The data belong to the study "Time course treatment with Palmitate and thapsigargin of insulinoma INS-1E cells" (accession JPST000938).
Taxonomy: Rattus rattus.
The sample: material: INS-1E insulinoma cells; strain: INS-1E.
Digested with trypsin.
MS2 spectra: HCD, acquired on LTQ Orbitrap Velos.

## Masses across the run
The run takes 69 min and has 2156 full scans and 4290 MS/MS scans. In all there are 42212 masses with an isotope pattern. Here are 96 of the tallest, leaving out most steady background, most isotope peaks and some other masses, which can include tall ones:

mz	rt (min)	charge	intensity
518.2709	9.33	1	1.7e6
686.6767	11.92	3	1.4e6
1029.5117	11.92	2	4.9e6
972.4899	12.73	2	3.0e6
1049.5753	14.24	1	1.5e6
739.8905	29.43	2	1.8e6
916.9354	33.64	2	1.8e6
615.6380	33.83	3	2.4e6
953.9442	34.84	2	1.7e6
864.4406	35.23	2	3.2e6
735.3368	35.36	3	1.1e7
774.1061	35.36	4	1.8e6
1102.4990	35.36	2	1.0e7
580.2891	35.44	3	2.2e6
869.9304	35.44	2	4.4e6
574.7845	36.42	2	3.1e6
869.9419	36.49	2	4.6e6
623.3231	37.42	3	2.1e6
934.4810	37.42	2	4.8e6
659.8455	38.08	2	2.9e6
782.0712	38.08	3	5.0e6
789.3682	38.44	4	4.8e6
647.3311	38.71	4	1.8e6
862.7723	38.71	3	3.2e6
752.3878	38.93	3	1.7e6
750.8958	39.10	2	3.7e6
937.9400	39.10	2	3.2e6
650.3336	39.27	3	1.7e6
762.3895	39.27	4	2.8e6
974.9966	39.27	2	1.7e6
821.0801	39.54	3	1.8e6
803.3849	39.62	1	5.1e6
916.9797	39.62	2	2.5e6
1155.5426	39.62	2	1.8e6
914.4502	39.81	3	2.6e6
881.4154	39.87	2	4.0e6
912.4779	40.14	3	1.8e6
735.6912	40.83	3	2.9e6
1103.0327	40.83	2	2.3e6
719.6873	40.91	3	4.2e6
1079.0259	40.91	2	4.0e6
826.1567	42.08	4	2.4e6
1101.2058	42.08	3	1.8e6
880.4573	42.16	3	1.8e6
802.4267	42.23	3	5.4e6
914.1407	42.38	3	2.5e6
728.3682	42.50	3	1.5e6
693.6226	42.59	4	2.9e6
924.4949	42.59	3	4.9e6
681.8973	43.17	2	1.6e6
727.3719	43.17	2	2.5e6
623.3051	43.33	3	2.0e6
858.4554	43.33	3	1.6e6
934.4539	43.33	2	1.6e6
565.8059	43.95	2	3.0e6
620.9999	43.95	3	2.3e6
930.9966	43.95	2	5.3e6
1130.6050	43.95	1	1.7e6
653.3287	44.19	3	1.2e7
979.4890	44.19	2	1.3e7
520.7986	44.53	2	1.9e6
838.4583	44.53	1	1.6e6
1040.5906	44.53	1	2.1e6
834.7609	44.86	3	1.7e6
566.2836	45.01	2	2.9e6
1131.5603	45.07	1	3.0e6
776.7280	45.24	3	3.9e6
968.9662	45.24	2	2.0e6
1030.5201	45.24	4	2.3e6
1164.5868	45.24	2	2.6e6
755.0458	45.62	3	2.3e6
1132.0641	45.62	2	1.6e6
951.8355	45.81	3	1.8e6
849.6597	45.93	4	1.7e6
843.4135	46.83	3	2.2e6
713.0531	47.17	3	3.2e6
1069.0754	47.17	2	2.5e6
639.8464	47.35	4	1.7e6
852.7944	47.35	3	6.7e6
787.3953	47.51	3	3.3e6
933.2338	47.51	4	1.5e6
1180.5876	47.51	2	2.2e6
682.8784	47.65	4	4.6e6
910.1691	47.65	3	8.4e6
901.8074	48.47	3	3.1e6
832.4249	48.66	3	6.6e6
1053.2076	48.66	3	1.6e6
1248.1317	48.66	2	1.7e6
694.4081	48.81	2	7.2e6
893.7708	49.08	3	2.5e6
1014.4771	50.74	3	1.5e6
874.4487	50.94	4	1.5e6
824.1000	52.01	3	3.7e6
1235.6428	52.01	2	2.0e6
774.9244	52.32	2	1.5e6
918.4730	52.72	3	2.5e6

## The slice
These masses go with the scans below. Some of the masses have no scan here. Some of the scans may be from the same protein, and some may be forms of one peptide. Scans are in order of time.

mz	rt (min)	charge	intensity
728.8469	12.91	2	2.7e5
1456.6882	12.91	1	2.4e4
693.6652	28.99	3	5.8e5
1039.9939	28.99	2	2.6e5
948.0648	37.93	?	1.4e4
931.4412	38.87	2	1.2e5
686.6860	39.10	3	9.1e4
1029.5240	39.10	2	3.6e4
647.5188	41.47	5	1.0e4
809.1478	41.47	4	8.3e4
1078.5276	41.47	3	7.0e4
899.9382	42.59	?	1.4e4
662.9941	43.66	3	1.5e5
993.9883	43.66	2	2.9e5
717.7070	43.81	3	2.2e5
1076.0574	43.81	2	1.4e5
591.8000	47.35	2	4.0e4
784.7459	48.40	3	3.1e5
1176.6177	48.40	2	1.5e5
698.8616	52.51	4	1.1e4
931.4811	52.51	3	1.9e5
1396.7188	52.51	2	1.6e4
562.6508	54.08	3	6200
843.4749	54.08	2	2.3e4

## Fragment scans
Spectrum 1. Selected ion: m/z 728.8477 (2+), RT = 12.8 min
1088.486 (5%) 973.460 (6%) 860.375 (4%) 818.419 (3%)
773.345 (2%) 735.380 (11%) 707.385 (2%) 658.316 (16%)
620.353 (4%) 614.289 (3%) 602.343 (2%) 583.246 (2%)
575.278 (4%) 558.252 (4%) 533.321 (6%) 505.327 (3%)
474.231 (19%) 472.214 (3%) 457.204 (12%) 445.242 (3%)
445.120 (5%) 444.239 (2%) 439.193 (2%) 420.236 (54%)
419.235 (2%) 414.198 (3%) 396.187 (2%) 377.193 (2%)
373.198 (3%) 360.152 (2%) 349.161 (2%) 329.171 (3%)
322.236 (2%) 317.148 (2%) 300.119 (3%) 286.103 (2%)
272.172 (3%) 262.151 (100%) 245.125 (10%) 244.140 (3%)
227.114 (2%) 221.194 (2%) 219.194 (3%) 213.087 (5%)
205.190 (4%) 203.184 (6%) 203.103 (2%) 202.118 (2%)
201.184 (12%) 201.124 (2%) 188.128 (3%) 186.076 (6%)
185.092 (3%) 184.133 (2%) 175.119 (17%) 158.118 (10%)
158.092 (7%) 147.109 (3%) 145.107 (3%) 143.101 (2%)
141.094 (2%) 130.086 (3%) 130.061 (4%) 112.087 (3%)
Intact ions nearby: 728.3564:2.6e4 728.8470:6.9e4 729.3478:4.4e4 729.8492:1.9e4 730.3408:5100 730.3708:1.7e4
Peak assignments:
| m/z | ion |
|---|---|
| 175.12 | y1 |
| 262.15 | y2 |
| 474.23 | y4 |
| 575.28 | y5 |
| 420.24 | b1 |
| 533.32 | b2 |
| 620.35 | b3 |
| 735.38 | b4 |
| 158.09 | y1-NH3 |
| 244.14 | y2-H2O |
| 245.13 | y2-NH3 |
| 360.15 | y3-NH3 |
| 457.20 | y4-NH3 |
| 558.25 | y5-NH3 |
| 658.32 | y6-CH4SO |
| 773.35 | y7-CH4SO |
| 860.38 | y8-CH4SO |
| 973.46 | y9-CH4SO |
| 602.34 | b3-H2O |
| 818.42 | b5-CH4SO |
| 505.33 | a2 |
| 707.39 | a4 |
| 185.09 | internal PD-CO |
| 201.12 | internal IS |
| 213.09 | internal PD |
| 300.12 | internal PDS |
| 112.09 | immonium R-NH3 |
First choice: [iTRAQ8plex]-DISDM[Oxidation]TPDSR
Reliability: confident, 99%
Other possibilities: nothing close
Protein: Trafficking protein particle complex subunit 12 (Trappc12, D3ZE49, Rattus norvegicus)

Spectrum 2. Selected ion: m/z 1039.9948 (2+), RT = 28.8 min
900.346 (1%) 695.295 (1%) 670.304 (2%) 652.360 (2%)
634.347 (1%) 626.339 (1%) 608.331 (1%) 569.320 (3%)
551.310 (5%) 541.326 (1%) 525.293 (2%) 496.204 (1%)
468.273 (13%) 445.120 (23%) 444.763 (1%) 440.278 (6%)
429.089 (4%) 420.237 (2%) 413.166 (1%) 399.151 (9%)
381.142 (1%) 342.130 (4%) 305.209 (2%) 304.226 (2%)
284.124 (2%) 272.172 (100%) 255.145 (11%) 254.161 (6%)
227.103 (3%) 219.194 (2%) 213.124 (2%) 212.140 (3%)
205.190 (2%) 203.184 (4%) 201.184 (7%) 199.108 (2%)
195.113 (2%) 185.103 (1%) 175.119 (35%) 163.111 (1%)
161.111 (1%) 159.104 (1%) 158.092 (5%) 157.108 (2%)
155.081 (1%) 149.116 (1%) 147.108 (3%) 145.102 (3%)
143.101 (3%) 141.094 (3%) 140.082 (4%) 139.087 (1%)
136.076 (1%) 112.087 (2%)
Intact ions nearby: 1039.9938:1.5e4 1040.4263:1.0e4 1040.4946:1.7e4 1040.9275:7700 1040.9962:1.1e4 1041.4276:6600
Peak assignments:
| m/z | ion |
|---|---|
| 175.12 | y1 |
| 272.17 | y2 |
| 670.30 | y6 |
| 468.27 | b1 |
| 569.32 | b2 |
| 157.11 | y1-H2O |
| 158.09 | y1-NH3 |
| 254.16 | y2-H2O |
| 255.15 | y2-NH3 |
| 551.31 | b2-H2O |
| 652.36 | b3-H2O |
| 440.28 | a1 |
| 541.33 | a2 |
| 155.08 | internal PG |
| 199.11 | internal TP |
| 227.10 | internal PE |
| 284.12 | internal EPG |
| 342.13 | internal PED |
| 399.15 | internal PGED |
| 413.17 | internal PEDA |
| 496.20 | internal PGEDP |
| 112.09 | immonium R-NH3 |
| 136.08 | immonium Y |
| 305.21 | cleaved tag |
First choice: [iTRAQ8plex]-YTTPEDATPEPGEDPR
Reliability: probable, 90%
Other possibilities: nothing close
Protein: Guanine nucleotide-binding protein G(s) subunit alpha isoforms short (Gnas, P63095, Rattus norvegicus)

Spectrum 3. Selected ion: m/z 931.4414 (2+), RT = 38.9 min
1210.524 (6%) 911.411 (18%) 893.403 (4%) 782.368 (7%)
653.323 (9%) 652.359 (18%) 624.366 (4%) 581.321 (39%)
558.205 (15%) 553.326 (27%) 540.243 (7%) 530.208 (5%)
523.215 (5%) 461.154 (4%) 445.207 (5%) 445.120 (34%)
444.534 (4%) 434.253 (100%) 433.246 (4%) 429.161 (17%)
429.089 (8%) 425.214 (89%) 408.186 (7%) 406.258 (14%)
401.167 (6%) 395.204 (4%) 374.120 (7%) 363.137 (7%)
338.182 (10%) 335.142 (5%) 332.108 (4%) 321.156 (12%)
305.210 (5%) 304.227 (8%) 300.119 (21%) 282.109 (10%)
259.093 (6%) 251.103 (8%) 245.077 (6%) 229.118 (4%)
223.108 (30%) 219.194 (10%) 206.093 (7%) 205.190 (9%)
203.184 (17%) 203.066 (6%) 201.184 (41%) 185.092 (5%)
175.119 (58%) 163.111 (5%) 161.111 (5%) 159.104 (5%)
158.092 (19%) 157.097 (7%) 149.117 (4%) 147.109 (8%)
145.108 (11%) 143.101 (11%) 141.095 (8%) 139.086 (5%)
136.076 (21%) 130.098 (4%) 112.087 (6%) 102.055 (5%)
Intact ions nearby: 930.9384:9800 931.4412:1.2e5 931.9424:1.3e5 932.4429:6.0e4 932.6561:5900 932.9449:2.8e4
Peak assignments:
| m/z | ion |
|---|---|
| 175.12 | y1 |
| 338.18 | y2 |
| 425.21 | y3 |
| 540.24 | y4 |
| 653.32 | y5 |
| 782.37 | y6 |
| 911.41 | y7 |
| 1210.52 | y10 |
| 434.25 | b1 |
| 581.32 | b2 |
| 652.36 | b3 |
| 158.09 | y1-NH3 |
| 321.16 | y2-NH3 |
| 408.19 | y3-NH3 |
| 523.22 | y4-NH3 |
| 893.40 | y7-H2O |
| 406.26 | a1 |
| 553.33 | a2 |
| 624.37 | a3 |
| 157.10 | internal PS-CO |
| 185.09 | internal PS |
| 203.07 | internal SD |
| 223.11 | internal SY-CO |
| 229.12 | internal LD |
| 245.08 | internal DE |
| 251.10 | internal SY |
| 259.09 | internal EE |
| 282.11 | internal PSD-H2O |
| 300.12 | internal PSD |
| 332.11 | internal SDE |
| 374.12 | internal DEE |
| 429.16 | internal PSDE |
| 461.15 | internal SDEE |
| 558.21 | internal PSDEE |
| 102.06 | immonium E |
| 112.09 | immonium R-NH3 |
| 136.08 | immonium Y |
| 305.21 | cleaved tag |
First choice: [iTRAQ8plex]-EFAPSDEELDSYR
Reliability: confident, 99%
Other possibilities: nothing close
Protein: Sperm-associated antigen 7 (Spag7, A6HG90, Rattus norvegicus)

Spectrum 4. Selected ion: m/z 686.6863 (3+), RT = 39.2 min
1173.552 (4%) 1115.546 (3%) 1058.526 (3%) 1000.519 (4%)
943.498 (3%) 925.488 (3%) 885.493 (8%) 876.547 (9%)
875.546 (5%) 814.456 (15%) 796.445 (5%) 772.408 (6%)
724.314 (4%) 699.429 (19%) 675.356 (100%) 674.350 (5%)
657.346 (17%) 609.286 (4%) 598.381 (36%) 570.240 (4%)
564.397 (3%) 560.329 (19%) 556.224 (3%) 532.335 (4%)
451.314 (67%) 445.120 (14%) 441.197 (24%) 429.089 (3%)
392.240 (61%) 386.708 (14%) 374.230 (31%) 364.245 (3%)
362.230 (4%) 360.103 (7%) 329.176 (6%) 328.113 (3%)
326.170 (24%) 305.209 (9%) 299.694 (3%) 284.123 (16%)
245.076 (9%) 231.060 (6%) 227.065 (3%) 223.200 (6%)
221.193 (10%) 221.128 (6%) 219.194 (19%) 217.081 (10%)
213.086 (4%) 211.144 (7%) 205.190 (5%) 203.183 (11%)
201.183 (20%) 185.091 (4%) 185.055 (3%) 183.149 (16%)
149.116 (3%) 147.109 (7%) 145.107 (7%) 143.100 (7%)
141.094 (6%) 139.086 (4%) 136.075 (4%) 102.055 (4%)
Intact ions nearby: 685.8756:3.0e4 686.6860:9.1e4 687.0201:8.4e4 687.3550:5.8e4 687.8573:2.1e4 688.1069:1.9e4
Peak assignments:
| m/z | ion |
|---|---|
| 451.31 | y1 |
| 598.38 | y2 |
| 299.69 | y2²⁺ |
| 699.43 | y3 |
| 814.46 | y4 |
| 943.50 | y5 |
| 1058.53 | y6 |
| 1173.55 | y7 |
| 392.24 | b1 |
| 560.33 | b3 |
| 675.36 | b4 |
| 772.41 | b5 |
| 885.49 | b6 |
| 1000.52 | b7 |
| 1115.55 | b8 |
| 796.45 | y4-H2O |
| 925.49 | y5-H2O |
| 657.35 | b4-H2O |
| 364.25 | a1 |
| 532.34 | a3 |
| 183.15 | internal PL-CO |
| 185.09 | internal DP-CO |
| 211.14 | internal PL |
| 213.09 | internal DP |
| 217.08 | internal DT |
| 227.07 | internal DE-H2O |
| 231.06 | internal DD |
| 245.08 | internal DE |
| 284.12 | internal PAD |
| 326.17 | internal DPL |
| 360.10 | internal DDE |
| 441.20 | internal DPLD |
| 570.24 | internal PLDDE |
| 609.29 | internal PADPLD |
| 102.06 | immonium E |
| 305.21 | cleaved tag |
First choice: [iTRAQ8plex]-SPADPLDDEDTFK[iTRAQ8plex]
Reliability: confident, 99%
Other possibilities: nothing close
Protein: a variant or close relative of Double-strand break repair protein MRE11 (Mre11, Q9JIM0, Rattus norvegicus)

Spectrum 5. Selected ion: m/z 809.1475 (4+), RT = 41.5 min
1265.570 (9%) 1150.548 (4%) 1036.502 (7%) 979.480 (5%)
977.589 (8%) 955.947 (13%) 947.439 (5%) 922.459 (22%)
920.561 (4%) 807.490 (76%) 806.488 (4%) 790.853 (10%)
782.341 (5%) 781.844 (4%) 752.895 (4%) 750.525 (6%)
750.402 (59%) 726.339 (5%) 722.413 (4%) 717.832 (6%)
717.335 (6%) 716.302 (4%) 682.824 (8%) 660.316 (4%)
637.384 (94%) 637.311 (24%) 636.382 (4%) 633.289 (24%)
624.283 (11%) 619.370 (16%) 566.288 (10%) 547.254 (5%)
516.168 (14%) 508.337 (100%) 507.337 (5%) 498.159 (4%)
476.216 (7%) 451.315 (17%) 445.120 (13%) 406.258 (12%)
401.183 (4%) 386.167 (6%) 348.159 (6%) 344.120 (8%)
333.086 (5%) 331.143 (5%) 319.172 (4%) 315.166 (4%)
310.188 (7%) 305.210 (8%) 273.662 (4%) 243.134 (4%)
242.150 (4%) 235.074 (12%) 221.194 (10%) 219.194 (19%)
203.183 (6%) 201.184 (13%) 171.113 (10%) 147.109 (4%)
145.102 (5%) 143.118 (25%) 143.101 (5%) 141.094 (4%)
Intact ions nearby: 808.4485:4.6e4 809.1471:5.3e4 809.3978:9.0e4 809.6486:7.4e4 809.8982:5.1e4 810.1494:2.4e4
Peak assignments:
| m/z | ion |
|---|---|
| 451.32 | y1 |
| 508.34 | y2 |
| 637.38 | y3 |
| 807.49 | y5 |
| 920.56 | y6 |
| 977.59 | y7 |
| 406.26 | b1 |
| 566.29 | b2 |
| 637.31 | b3 |
| 750.40 | b4 |
| 922.46 | b6 |
| 979.48 | b7 |
| 1036.50 | b8 |
| 1150.55 | b9 |
| 1265.57 | b10 |
| 619.37 | y3-H2O |
| 310.19 | y3-H2O²⁺ |
| 752.90 | y12-H2O²⁺ |
| 722.41 | a4 |
| 143.12 | internal IG-CO |
| 171.11 | internal IG |
| 235.07 | internal SM[Oxidation] |
| 242.15 | internal IQ |
| 243.13 | internal IE |
| 331.14 | internal C[Carbamidomethyl]GI |
| 333.09 | internal DC[Carbamidomethyl]G |
| 344.12 | internal DGGN |
| 348.16 | internal SM[Oxidation]I |
| 386.17 | internal GNDV |
| 476.22 | internal SM[Oxidation]IQ |
| 305.21 | cleaved tag |
First choice: [iTRAQ8plex]-TC[Carbamidomethyl]AIGDGGNDVSM[Oxidation]IQAADC[Carbamidomethyl]GIGIEGK[iTRAQ8plex]
Reliability: confident, 99%
Other possibilities: nothing close
Protein: Probable phospholipid-transporting ATPase IIB (Atp9b, D4ABB8, Rattus norvegicus)

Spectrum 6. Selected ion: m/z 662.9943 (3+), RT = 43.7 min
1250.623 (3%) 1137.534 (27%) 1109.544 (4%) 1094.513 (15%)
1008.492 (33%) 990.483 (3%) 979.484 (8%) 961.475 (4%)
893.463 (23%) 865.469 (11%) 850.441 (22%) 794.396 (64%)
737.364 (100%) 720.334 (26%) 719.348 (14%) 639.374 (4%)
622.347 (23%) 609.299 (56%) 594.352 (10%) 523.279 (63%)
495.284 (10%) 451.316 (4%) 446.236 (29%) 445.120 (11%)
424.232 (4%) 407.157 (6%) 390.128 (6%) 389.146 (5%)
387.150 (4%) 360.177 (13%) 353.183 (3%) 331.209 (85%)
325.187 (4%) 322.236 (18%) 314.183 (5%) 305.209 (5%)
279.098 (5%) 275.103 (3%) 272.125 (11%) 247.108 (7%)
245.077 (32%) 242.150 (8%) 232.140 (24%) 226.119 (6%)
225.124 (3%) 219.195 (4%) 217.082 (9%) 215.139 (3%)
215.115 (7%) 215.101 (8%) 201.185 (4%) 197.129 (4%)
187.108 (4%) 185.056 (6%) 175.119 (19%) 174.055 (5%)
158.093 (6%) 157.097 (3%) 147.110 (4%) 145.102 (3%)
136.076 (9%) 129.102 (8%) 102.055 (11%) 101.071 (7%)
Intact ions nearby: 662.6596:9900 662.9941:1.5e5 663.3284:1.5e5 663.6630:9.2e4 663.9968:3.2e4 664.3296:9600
Peak assignments:
| m/z | ion |
|---|---|
| 175.12 | y1 |
| 232.14 | y2 |
| 331.21 | y3 |
| 446.24 | y4 |
| 609.30 | y5 |
| 850.44 | y7 |
| 979.48 | y8 |
| 1094.51 | y9 |
| 523.28 | b1 |
| 622.35 | b2 |
| 794.40 | b4 |
| 893.46 | b5 |
| 1008.49 | b6 |
| 1137.53 | b7 |
| 1250.62 | b8 |
| 158.09 | y1-NH3 |
| 215.12 | y2-NH3 |
| 314.18 | y3-NH3 |
| 720.33 | y6-NH3 |
| 360.18 | y6-H2O²⁺ |
| 961.48 | y8-H2O |
| 990.48 | b6-H2O |
| 495.28 | a1 |
| 594.35 | a2 |
| 865.47 | a5 |
| 1109.54 | a7 |
| 129.10 | internal GV-CO |
| 157.10 | internal GV |
| 187.11 | internal VD-CO |
| 215.10 | internal VD |
| 217.08 | internal DE-CO |
| 242.15 | internal IQ |
| 245.08 | internal DE |
| 272.13 | internal VDG |
| 279.10 | internal YD |
| 387.15 | internal DGVD |
| 407.16 | internal QYD |
| 101.07 | immonium Q |
| 102.06 | immonium E |
| 136.08 | immonium Y |
| 305.21 | cleaved tag |
First choice: [iTRAQ8plex]-W[Dioxidation]VDGVDEIQYDVGR
Reliability: probable, 90%
Other possibilities: nothing close
Protein: Syntaxin 16 (Stx16, D3Z9R7, Rattus norvegicus)

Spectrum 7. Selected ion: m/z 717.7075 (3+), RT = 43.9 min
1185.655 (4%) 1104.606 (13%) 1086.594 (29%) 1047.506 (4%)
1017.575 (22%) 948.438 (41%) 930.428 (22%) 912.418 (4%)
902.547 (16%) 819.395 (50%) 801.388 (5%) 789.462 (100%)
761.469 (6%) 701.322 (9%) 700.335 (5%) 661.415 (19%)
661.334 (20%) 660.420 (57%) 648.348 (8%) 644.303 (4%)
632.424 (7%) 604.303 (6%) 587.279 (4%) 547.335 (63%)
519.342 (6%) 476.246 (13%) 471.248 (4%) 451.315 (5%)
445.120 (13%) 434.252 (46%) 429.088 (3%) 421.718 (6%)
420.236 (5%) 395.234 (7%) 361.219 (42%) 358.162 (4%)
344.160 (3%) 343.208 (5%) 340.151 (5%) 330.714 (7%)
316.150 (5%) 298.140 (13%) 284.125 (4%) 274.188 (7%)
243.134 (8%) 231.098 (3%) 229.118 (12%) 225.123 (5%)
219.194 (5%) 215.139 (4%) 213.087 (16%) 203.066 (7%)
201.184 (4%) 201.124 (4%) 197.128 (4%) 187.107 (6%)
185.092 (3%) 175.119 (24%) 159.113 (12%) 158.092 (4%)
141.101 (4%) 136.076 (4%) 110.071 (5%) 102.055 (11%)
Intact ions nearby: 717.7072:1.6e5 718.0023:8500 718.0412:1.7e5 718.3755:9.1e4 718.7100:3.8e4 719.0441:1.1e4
Peak assignments:
| m/z | ion |
|---|---|
| 175.12 | y1 |
| 274.19 | y2 |
| 361.22 | y3 |
| 476.25 | y4 |
| 604.30 | y5 |
| 819.40 | y8 |
| 948.44 | y9 |
| 1047.51 | y10 |
| 434.25 | b1 |
| 547.34 | b2 |
| 660.42 | b3 |
| 789.46 | b4 |
| 902.55 | b5 |
| 1017.58 | b6 |
| 1104.61 | b7 |
| 158.09 | y1-NH3 |
| 343.21 | y3-H2O |
| 587.28 | y5-NH3 |
| 644.30 | y6-NH3 |
| 700.34 | y7-H2O |
| 701.32 | y7-NH3 |
| 801.39 | y8-H2O |
| 930.43 | y9-H2O |
| 1086.59 | b7-H2O |
| 1185.66 | b8-H2O |
| 519.34 | a2 |
| 632.42 | a3 |
| 761.47 | a4 |
| 159.11 | internal SV-CO |
| 187.11 | internal SV |
| 201.12 | internal LD-CO |
| 203.07 | internal DS |
| 213.09 | internal ET-H2O |
| 215.14 | internal LE-CO |
| 225.12 | internal LE-H2O |
| 229.12 | internal LD |
| 231.10 | internal ET |
| 243.13 | internal LE |
| 298.14 | internal LDS-H2O |
| 316.15 | internal LDS |
| 340.15 | internal ELD-H2O |
| 344.16 | internal TGGQ |
| 358.16 | internal ELD |
| 471.25 | internal LELD |
| 102.06 | immonium E |
| 661.42 | b3 13C |
First choice: [iTRAQ8plex]-ELLELDSVETGGQDSVR
Reliability: confident, 99%
Other possibilities: nothing close
Protein: BAG cochaperone 4 (Bag4, A0ABZ3NN99, Rattus norvegicus)

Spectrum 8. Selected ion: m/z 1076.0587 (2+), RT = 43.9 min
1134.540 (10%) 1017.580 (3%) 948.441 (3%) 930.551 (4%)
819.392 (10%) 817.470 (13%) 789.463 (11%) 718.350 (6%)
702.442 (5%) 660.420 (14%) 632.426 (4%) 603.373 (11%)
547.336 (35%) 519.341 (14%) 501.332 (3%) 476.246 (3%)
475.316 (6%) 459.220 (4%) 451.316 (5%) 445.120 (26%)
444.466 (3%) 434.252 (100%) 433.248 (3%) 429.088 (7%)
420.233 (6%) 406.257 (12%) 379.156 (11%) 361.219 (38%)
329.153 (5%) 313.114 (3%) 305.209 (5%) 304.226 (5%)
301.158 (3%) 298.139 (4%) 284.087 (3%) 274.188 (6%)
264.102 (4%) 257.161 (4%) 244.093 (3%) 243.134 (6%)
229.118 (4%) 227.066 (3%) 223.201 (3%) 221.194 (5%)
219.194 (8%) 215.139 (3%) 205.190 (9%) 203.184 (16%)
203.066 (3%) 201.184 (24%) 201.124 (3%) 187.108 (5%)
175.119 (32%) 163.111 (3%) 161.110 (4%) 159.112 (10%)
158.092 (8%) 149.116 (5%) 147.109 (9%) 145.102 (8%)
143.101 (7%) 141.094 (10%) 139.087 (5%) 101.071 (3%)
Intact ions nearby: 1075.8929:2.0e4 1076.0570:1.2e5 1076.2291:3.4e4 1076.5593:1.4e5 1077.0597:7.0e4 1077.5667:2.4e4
Same neutral mass as scan 7, at another charge and at about the same time. Recurring here: that scan's b4, b6, y1, y2, y3, y4, y8 and y9.
Peak assignments:
| m/z | ion |
|---|---|
| 175.12 | y1 |
| 274.19 | y2 |
| 361.22 | y3 |
| 476.25 | y4 |
| 718.35 | y7 |
| 819.39 | y8 |
| 948.44 | y9 |
| 1134.54 | y11 |
| 434.25 | b1 |
| 547.34 | b2 |
| 660.42 | b3 |
| 789.46 | b4 |
| 1017.58 | b6 |
| 158.09 | y1-NH3 |
| 257.16 | y2-NH3 |
| 459.22 | y4-NH3 |
| 406.26 | a1 |
| 519.34 | a2 |
| 632.43 | a3 |
| 159.11 | internal SV-CO |
| 187.11 | internal SV |
| 201.12 | internal LD-CO |
| 203.07 | internal DS |
| 215.14 | internal LE-CO |
| 229.12 | internal LD |
| 243.13 | internal LE |
| 244.09 | internal QD |
| 101.07 | immonium Q |
| 305.21 | cleaved tag |
First choice: [iTRAQ8plex]-ELLELDSVETGGQDSVR
Reliability: confident, 99%
Other possibilities: nothing close
Protein: BAG cochaperone 4 (Bag4, A0ABZ3NN99, Rattus norvegicus)

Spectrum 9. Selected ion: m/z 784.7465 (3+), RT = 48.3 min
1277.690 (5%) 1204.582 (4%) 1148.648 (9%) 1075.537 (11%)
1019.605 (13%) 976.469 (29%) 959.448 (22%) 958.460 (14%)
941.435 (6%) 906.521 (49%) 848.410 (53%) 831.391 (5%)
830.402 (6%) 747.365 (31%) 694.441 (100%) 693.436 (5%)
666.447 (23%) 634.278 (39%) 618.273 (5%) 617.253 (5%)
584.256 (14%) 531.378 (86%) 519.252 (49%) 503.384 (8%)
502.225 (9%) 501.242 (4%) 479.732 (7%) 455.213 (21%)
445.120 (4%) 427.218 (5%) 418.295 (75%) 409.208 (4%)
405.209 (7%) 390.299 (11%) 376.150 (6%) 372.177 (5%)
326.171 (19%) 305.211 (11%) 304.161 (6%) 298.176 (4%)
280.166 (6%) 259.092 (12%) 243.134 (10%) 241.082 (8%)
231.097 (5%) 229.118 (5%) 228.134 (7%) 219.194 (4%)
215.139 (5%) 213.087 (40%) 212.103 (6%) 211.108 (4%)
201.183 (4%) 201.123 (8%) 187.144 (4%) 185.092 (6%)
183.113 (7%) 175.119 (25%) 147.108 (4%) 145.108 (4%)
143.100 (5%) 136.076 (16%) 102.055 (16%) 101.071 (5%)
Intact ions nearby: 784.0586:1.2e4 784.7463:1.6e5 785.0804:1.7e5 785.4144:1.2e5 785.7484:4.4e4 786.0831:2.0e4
Peak assignments:
| m/z | ion |
|---|---|
| 175.12 | y1 |
| 304.16 | y2 |
| 405.21 | y3 |
| 519.25 | y4 |
| 634.28 | y5 |
| 747.37 | y6 |
| 848.41 | y7 |
| 976.47 | y8 |
| 1075.54 | y9 |
| 1204.58 | y10 |
| 418.30 | b1 |
| 531.38 | b2 |
| 694.44 | b3 |
| 906.52 | b5 |
| 1019.61 | b6 |
| 1148.65 | b7 |
| 1277.69 | b8 |
| 501.24 | y4-H2O |
| 502.23 | y4-NH3 |
| 617.25 | y5-NH3 |
| 830.40 | y7-H2O |
| 831.39 | y7-NH3 |
| 958.46 | y8-H2O |
| 959.45 | y8-NH3 |
| 479.73 | y8-H2O²⁺ |
| 390.30 | a1 |
| 503.38 | a2 |
| 666.45 | a3 |
| 185.09 | internal PD-CO |
| 187.14 | internal TL-CO |
| 201.12 | internal DL-CO |
| 213.09 | internal PD |
| 215.14 | internal TL |
| 228.13 | internal VQ |
| 229.12 | internal DL |
| 231.10 | internal TE |
| 241.08 | internal EE-H2O |
| 243.13 | internal LE |
| 259.09 | internal EE |
| 326.17 | internal PDL |
| 372.18 | internal LEE |
| 376.15 | internal YPD |
| 455.21 | internal PDLE |
| 584.26 | internal PDLEE |
| 101.07 | immonium Q |
| 102.06 | immonium E |
| 136.08 | immonium Y |
| 305.21 | cleaved tag |
First choice: [iTRAQ8plex]-ILYPDLEEVQTLDNTER
Reliability: confident, 99%
Other possibilities: nothing close
Protein: Deoxyuridine 5'-triphosphate nucleotidohydrolase (Dut, P70583, Rattus norvegicus)

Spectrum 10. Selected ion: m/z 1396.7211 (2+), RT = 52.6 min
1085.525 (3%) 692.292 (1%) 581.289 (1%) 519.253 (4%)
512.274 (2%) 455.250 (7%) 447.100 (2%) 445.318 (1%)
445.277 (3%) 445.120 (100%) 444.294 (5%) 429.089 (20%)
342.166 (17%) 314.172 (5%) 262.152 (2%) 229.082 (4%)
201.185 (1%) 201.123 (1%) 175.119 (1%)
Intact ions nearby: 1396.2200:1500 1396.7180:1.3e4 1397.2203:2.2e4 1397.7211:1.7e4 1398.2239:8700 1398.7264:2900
Peak assignments:
| m/z | ion |
|---|---|
| 175.12 | y1 |
| 262.15 | y2 |
| 519.25 | y4 |
| 1085.53 | y10 |
| 229.08 | b2 |
| 342.17 | b3 |
| 455.25 | b4 |
| 512.27 | b5 |
| 581.29 | b6-H2O |
| 314.17 | a3 |
First choice: [Acetyl]-ADLLGSILSSM[Oxidation]EK[iTRAQ8plex]PPSLGDQESR
Reliability: probable, 90%
Other possibilities: nothing close
Protein: Sperm-associated antigen 7 (Spag7, A6HG90, Rattus norvegicus)

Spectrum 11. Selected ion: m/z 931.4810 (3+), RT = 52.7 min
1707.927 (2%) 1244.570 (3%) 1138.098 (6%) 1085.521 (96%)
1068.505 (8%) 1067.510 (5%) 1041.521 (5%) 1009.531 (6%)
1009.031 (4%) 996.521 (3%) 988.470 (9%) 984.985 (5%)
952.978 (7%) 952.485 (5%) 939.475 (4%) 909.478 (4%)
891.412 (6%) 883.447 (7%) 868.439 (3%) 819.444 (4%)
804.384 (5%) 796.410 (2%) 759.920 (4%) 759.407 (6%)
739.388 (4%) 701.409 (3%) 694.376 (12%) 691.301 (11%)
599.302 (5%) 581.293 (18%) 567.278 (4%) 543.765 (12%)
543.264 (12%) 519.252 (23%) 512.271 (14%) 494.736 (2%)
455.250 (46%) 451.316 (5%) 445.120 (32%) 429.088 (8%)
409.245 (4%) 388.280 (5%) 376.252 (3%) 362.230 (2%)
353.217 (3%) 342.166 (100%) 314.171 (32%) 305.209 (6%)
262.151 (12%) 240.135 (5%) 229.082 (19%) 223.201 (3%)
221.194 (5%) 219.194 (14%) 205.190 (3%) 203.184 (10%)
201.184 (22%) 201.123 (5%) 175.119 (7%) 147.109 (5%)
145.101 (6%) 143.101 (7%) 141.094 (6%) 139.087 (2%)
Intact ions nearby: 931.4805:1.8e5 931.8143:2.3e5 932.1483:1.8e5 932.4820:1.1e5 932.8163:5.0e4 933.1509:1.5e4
Same neutral mass as scan 10, at another charge and at about the same time. Recurring here: scan 10's b2, b3, b4, b5, y1, y2, y4 and y10.
Peak assignments:
| m/z | ion |
|---|---|
| 175.12 | y1 |
| 262.15 | y2 |
| 519.25 | y4 |
| 691.30 | y6 |
| 804.38 | y7 |
| 891.41 | y8 |
| 988.47 | y9 |
| 494.74 | y9²⁺ |
| 1085.52 | y10 |
| 543.26 | y10²⁺ |
| 229.08 | b2 |
| 342.17 | b3 |
| 455.25 | b4 |
| 512.27 | b5 |
| 599.30 | b6 |
| 1707.93 | b13 |
| 1067.51 | y10-H2O |
| 1068.51 | y10-NH3 |
| 581.29 | b6-H2O |
| 694.38 | b7-H2O |
| 314.17 | a3 |
| 201.12 | internal SI |
| 567.28 | internal PPSLGD |
| 796.41 | internal SM[Oxidation]EK[iTRAQ8plex] |
| 305.21 | cleaved tag |
| 543.77 | y10²⁺ 13C |
First choice: [Acetyl]-ADLLGSILSSM[Oxidation]EK[iTRAQ8plex]PPSLGDQESR
Reliability: confident, 99%
Other possibilities: nothing close
Protein: Sperm-associated antigen 7 (Spag7, A6HG90, Rattus norvegicus)

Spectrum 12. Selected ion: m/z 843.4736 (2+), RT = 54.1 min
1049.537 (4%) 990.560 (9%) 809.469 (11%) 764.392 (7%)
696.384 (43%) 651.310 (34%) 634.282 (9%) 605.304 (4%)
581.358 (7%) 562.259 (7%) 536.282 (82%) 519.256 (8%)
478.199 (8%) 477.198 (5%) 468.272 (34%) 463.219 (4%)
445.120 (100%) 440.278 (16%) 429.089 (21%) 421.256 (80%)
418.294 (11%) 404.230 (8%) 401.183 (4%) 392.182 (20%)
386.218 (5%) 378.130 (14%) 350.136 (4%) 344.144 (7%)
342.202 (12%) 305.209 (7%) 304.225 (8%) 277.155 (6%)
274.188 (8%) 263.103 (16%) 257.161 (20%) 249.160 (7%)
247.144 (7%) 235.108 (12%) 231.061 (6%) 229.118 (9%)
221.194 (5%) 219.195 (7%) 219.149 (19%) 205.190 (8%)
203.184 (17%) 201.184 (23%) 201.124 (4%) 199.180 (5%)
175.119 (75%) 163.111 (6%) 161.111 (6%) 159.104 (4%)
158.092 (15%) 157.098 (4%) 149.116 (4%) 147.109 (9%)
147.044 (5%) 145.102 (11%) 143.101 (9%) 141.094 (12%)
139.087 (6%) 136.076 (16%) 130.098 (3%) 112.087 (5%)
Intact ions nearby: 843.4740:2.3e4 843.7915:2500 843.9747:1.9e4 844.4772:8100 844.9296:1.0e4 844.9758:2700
Peak assignments:
| m/z | ion |
|---|---|
| 175.12 | y1 |
| 274.19 | y2 |
| 421.26 | y3 |
| 536.28 | y4 |
| 651.31 | y5 |
| 764.39 | y6 |
| 990.56 | y8 |
| 468.27 | b1 |
| 581.36 | b2 |
| 696.38 | b3 |
| 809.47 | b4 |
| 158.09 | y1-NH3 |
| 257.16 | y2-NH3 |
| 404.23 | y3-NH3 |
| 519.26 | y4-NH3 |
| 634.28 | y5-NH3 |
| 440.28 | a1 |
| 201.12 | internal LD-CO |
| 219.15 | internal FV-CO |
| 229.12 | internal LD |
| 231.06 | internal N[Deamidated]D |
| 235.11 | internal DF-CO |
| 247.14 | internal FV |
| 263.10 | internal DF |
| 342.20 | internal LDL |
| 344.14 | internal LN[Deamidated]D |
| 378.13 | internal N[Deamidated]DF |
| 477.20 | internal N[Deamidated]DFV |
| 112.09 | immonium R-NH3 |
| 136.08 | immonium Y |
| 305.21 | cleaved tag |
First choice: [iTRAQ8plex]-YLDLILN[Deamidated]DFVR
Reliability: confident, 99%
Other possibilities: nothing close
Protein: Lysine--tRNA ligase (Kars1, Q5XIM7, Rattus norvegicus)

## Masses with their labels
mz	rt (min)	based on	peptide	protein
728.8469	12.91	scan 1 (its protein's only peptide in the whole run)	[iTRAQ8plex]-DISDM[Oxidation]TPDSR	Trappc12 (rests on one peptide)
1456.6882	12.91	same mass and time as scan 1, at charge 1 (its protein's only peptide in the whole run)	[iTRAQ8plex]-DISDM[Oxidation]TPDSR	Trappc12 (rests on one peptide)
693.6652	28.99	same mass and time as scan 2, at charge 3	[iTRAQ8plex]-YTTPEDATPEPGEDPR	Gnas
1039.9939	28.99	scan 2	[iTRAQ8plex]-YTTPEDATPEPGEDPR	Gnas
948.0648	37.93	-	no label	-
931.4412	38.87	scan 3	[iTRAQ8plex]-EFAPSDEELDSYR	Spag7
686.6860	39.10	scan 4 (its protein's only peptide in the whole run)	[iTRAQ8plex]-SPADPLDDEDTFK[iTRAQ8plex]	a variant or close relative of Mre11 (rests on one peptide)
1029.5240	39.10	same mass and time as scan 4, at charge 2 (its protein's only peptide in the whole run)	[iTRAQ8plex]-SPADPLDDEDTFK[iTRAQ8plex]	a variant or close relative of Mre11 (rests on one peptide)
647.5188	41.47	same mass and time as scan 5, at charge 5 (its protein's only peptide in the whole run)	[iTRAQ8plex]-TC[Carbamidomethyl]AIGDGGNDVSM[Oxidation]IQAADC[Carbamidomethyl]GIGIEGK[iTRAQ8plex]	Atp9b (rests on one peptide)
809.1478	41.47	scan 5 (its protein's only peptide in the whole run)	[iTRAQ8plex]-TC[Carbamidomethyl]AIGDGGNDVSM[Oxidation]IQAADC[Carbamidomethyl]GIGIEGK[iTRAQ8plex]	Atp9b (rests on one peptide)
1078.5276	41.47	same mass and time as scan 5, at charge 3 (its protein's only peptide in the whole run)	[iTRAQ8plex]-TC[Carbamidomethyl]AIGDGGNDVSM[Oxidation]IQAADC[Carbamidomethyl]GIGIEGK[iTRAQ8plex]	Atp9b (rests on one peptide)
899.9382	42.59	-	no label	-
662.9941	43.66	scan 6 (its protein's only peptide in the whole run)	[iTRAQ8plex]-W[Dioxidation]VDGVDEIQYDVGR	Stx16 (rests on one peptide)
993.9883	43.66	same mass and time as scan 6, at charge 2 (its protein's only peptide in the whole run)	[iTRAQ8plex]-W[Dioxidation]VDGVDEIQYDVGR	Stx16 (rests on one peptide)
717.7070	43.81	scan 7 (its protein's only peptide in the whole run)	[iTRAQ8plex]-ELLELDSVETGGQDSVR	Bag4 (rests on one peptide)
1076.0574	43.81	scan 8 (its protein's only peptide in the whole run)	[iTRAQ8plex]-ELLELDSVETGGQDSVR	Bag4 (rests on one peptide)
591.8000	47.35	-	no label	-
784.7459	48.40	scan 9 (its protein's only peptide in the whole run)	[iTRAQ8plex]-ILYPDLEEVQTLDNTER	Dut (rests on one peptide)
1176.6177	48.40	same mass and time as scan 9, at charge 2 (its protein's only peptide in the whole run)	[iTRAQ8plex]-ILYPDLEEVQTLDNTER	Dut (rests on one peptide)
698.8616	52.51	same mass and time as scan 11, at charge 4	[Acetyl]-ADLLGSILSSM[Oxidation]EK[iTRAQ8plex]PPSLGDQESR	Spag7
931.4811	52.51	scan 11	[Acetyl]-ADLLGSILSSM[Oxidation]EK[iTRAQ8plex]PPSLGDQESR	Spag7
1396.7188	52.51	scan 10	[Acetyl]-ADLLGSILSSM[Oxidation]EK[iTRAQ8plex]PPSLGDQESR	Spag7
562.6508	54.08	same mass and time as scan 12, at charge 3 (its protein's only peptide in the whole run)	[iTRAQ8plex]-YLDLILN[Deamidated]DFVR	Kars1 (rests on one peptide)
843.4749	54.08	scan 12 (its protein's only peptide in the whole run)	[iTRAQ8plex]-YLDLILN[Deamidated]DFVR	Kars1 (rests on one peptide)

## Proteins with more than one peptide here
- Scans 3, 10 and 11: 2 peptides of Sperm-associated antigen 7 (Spag7, A6HG90, Rattus norvegicus). These scans cover residues 2-24 and 110-122 of its 227 residues.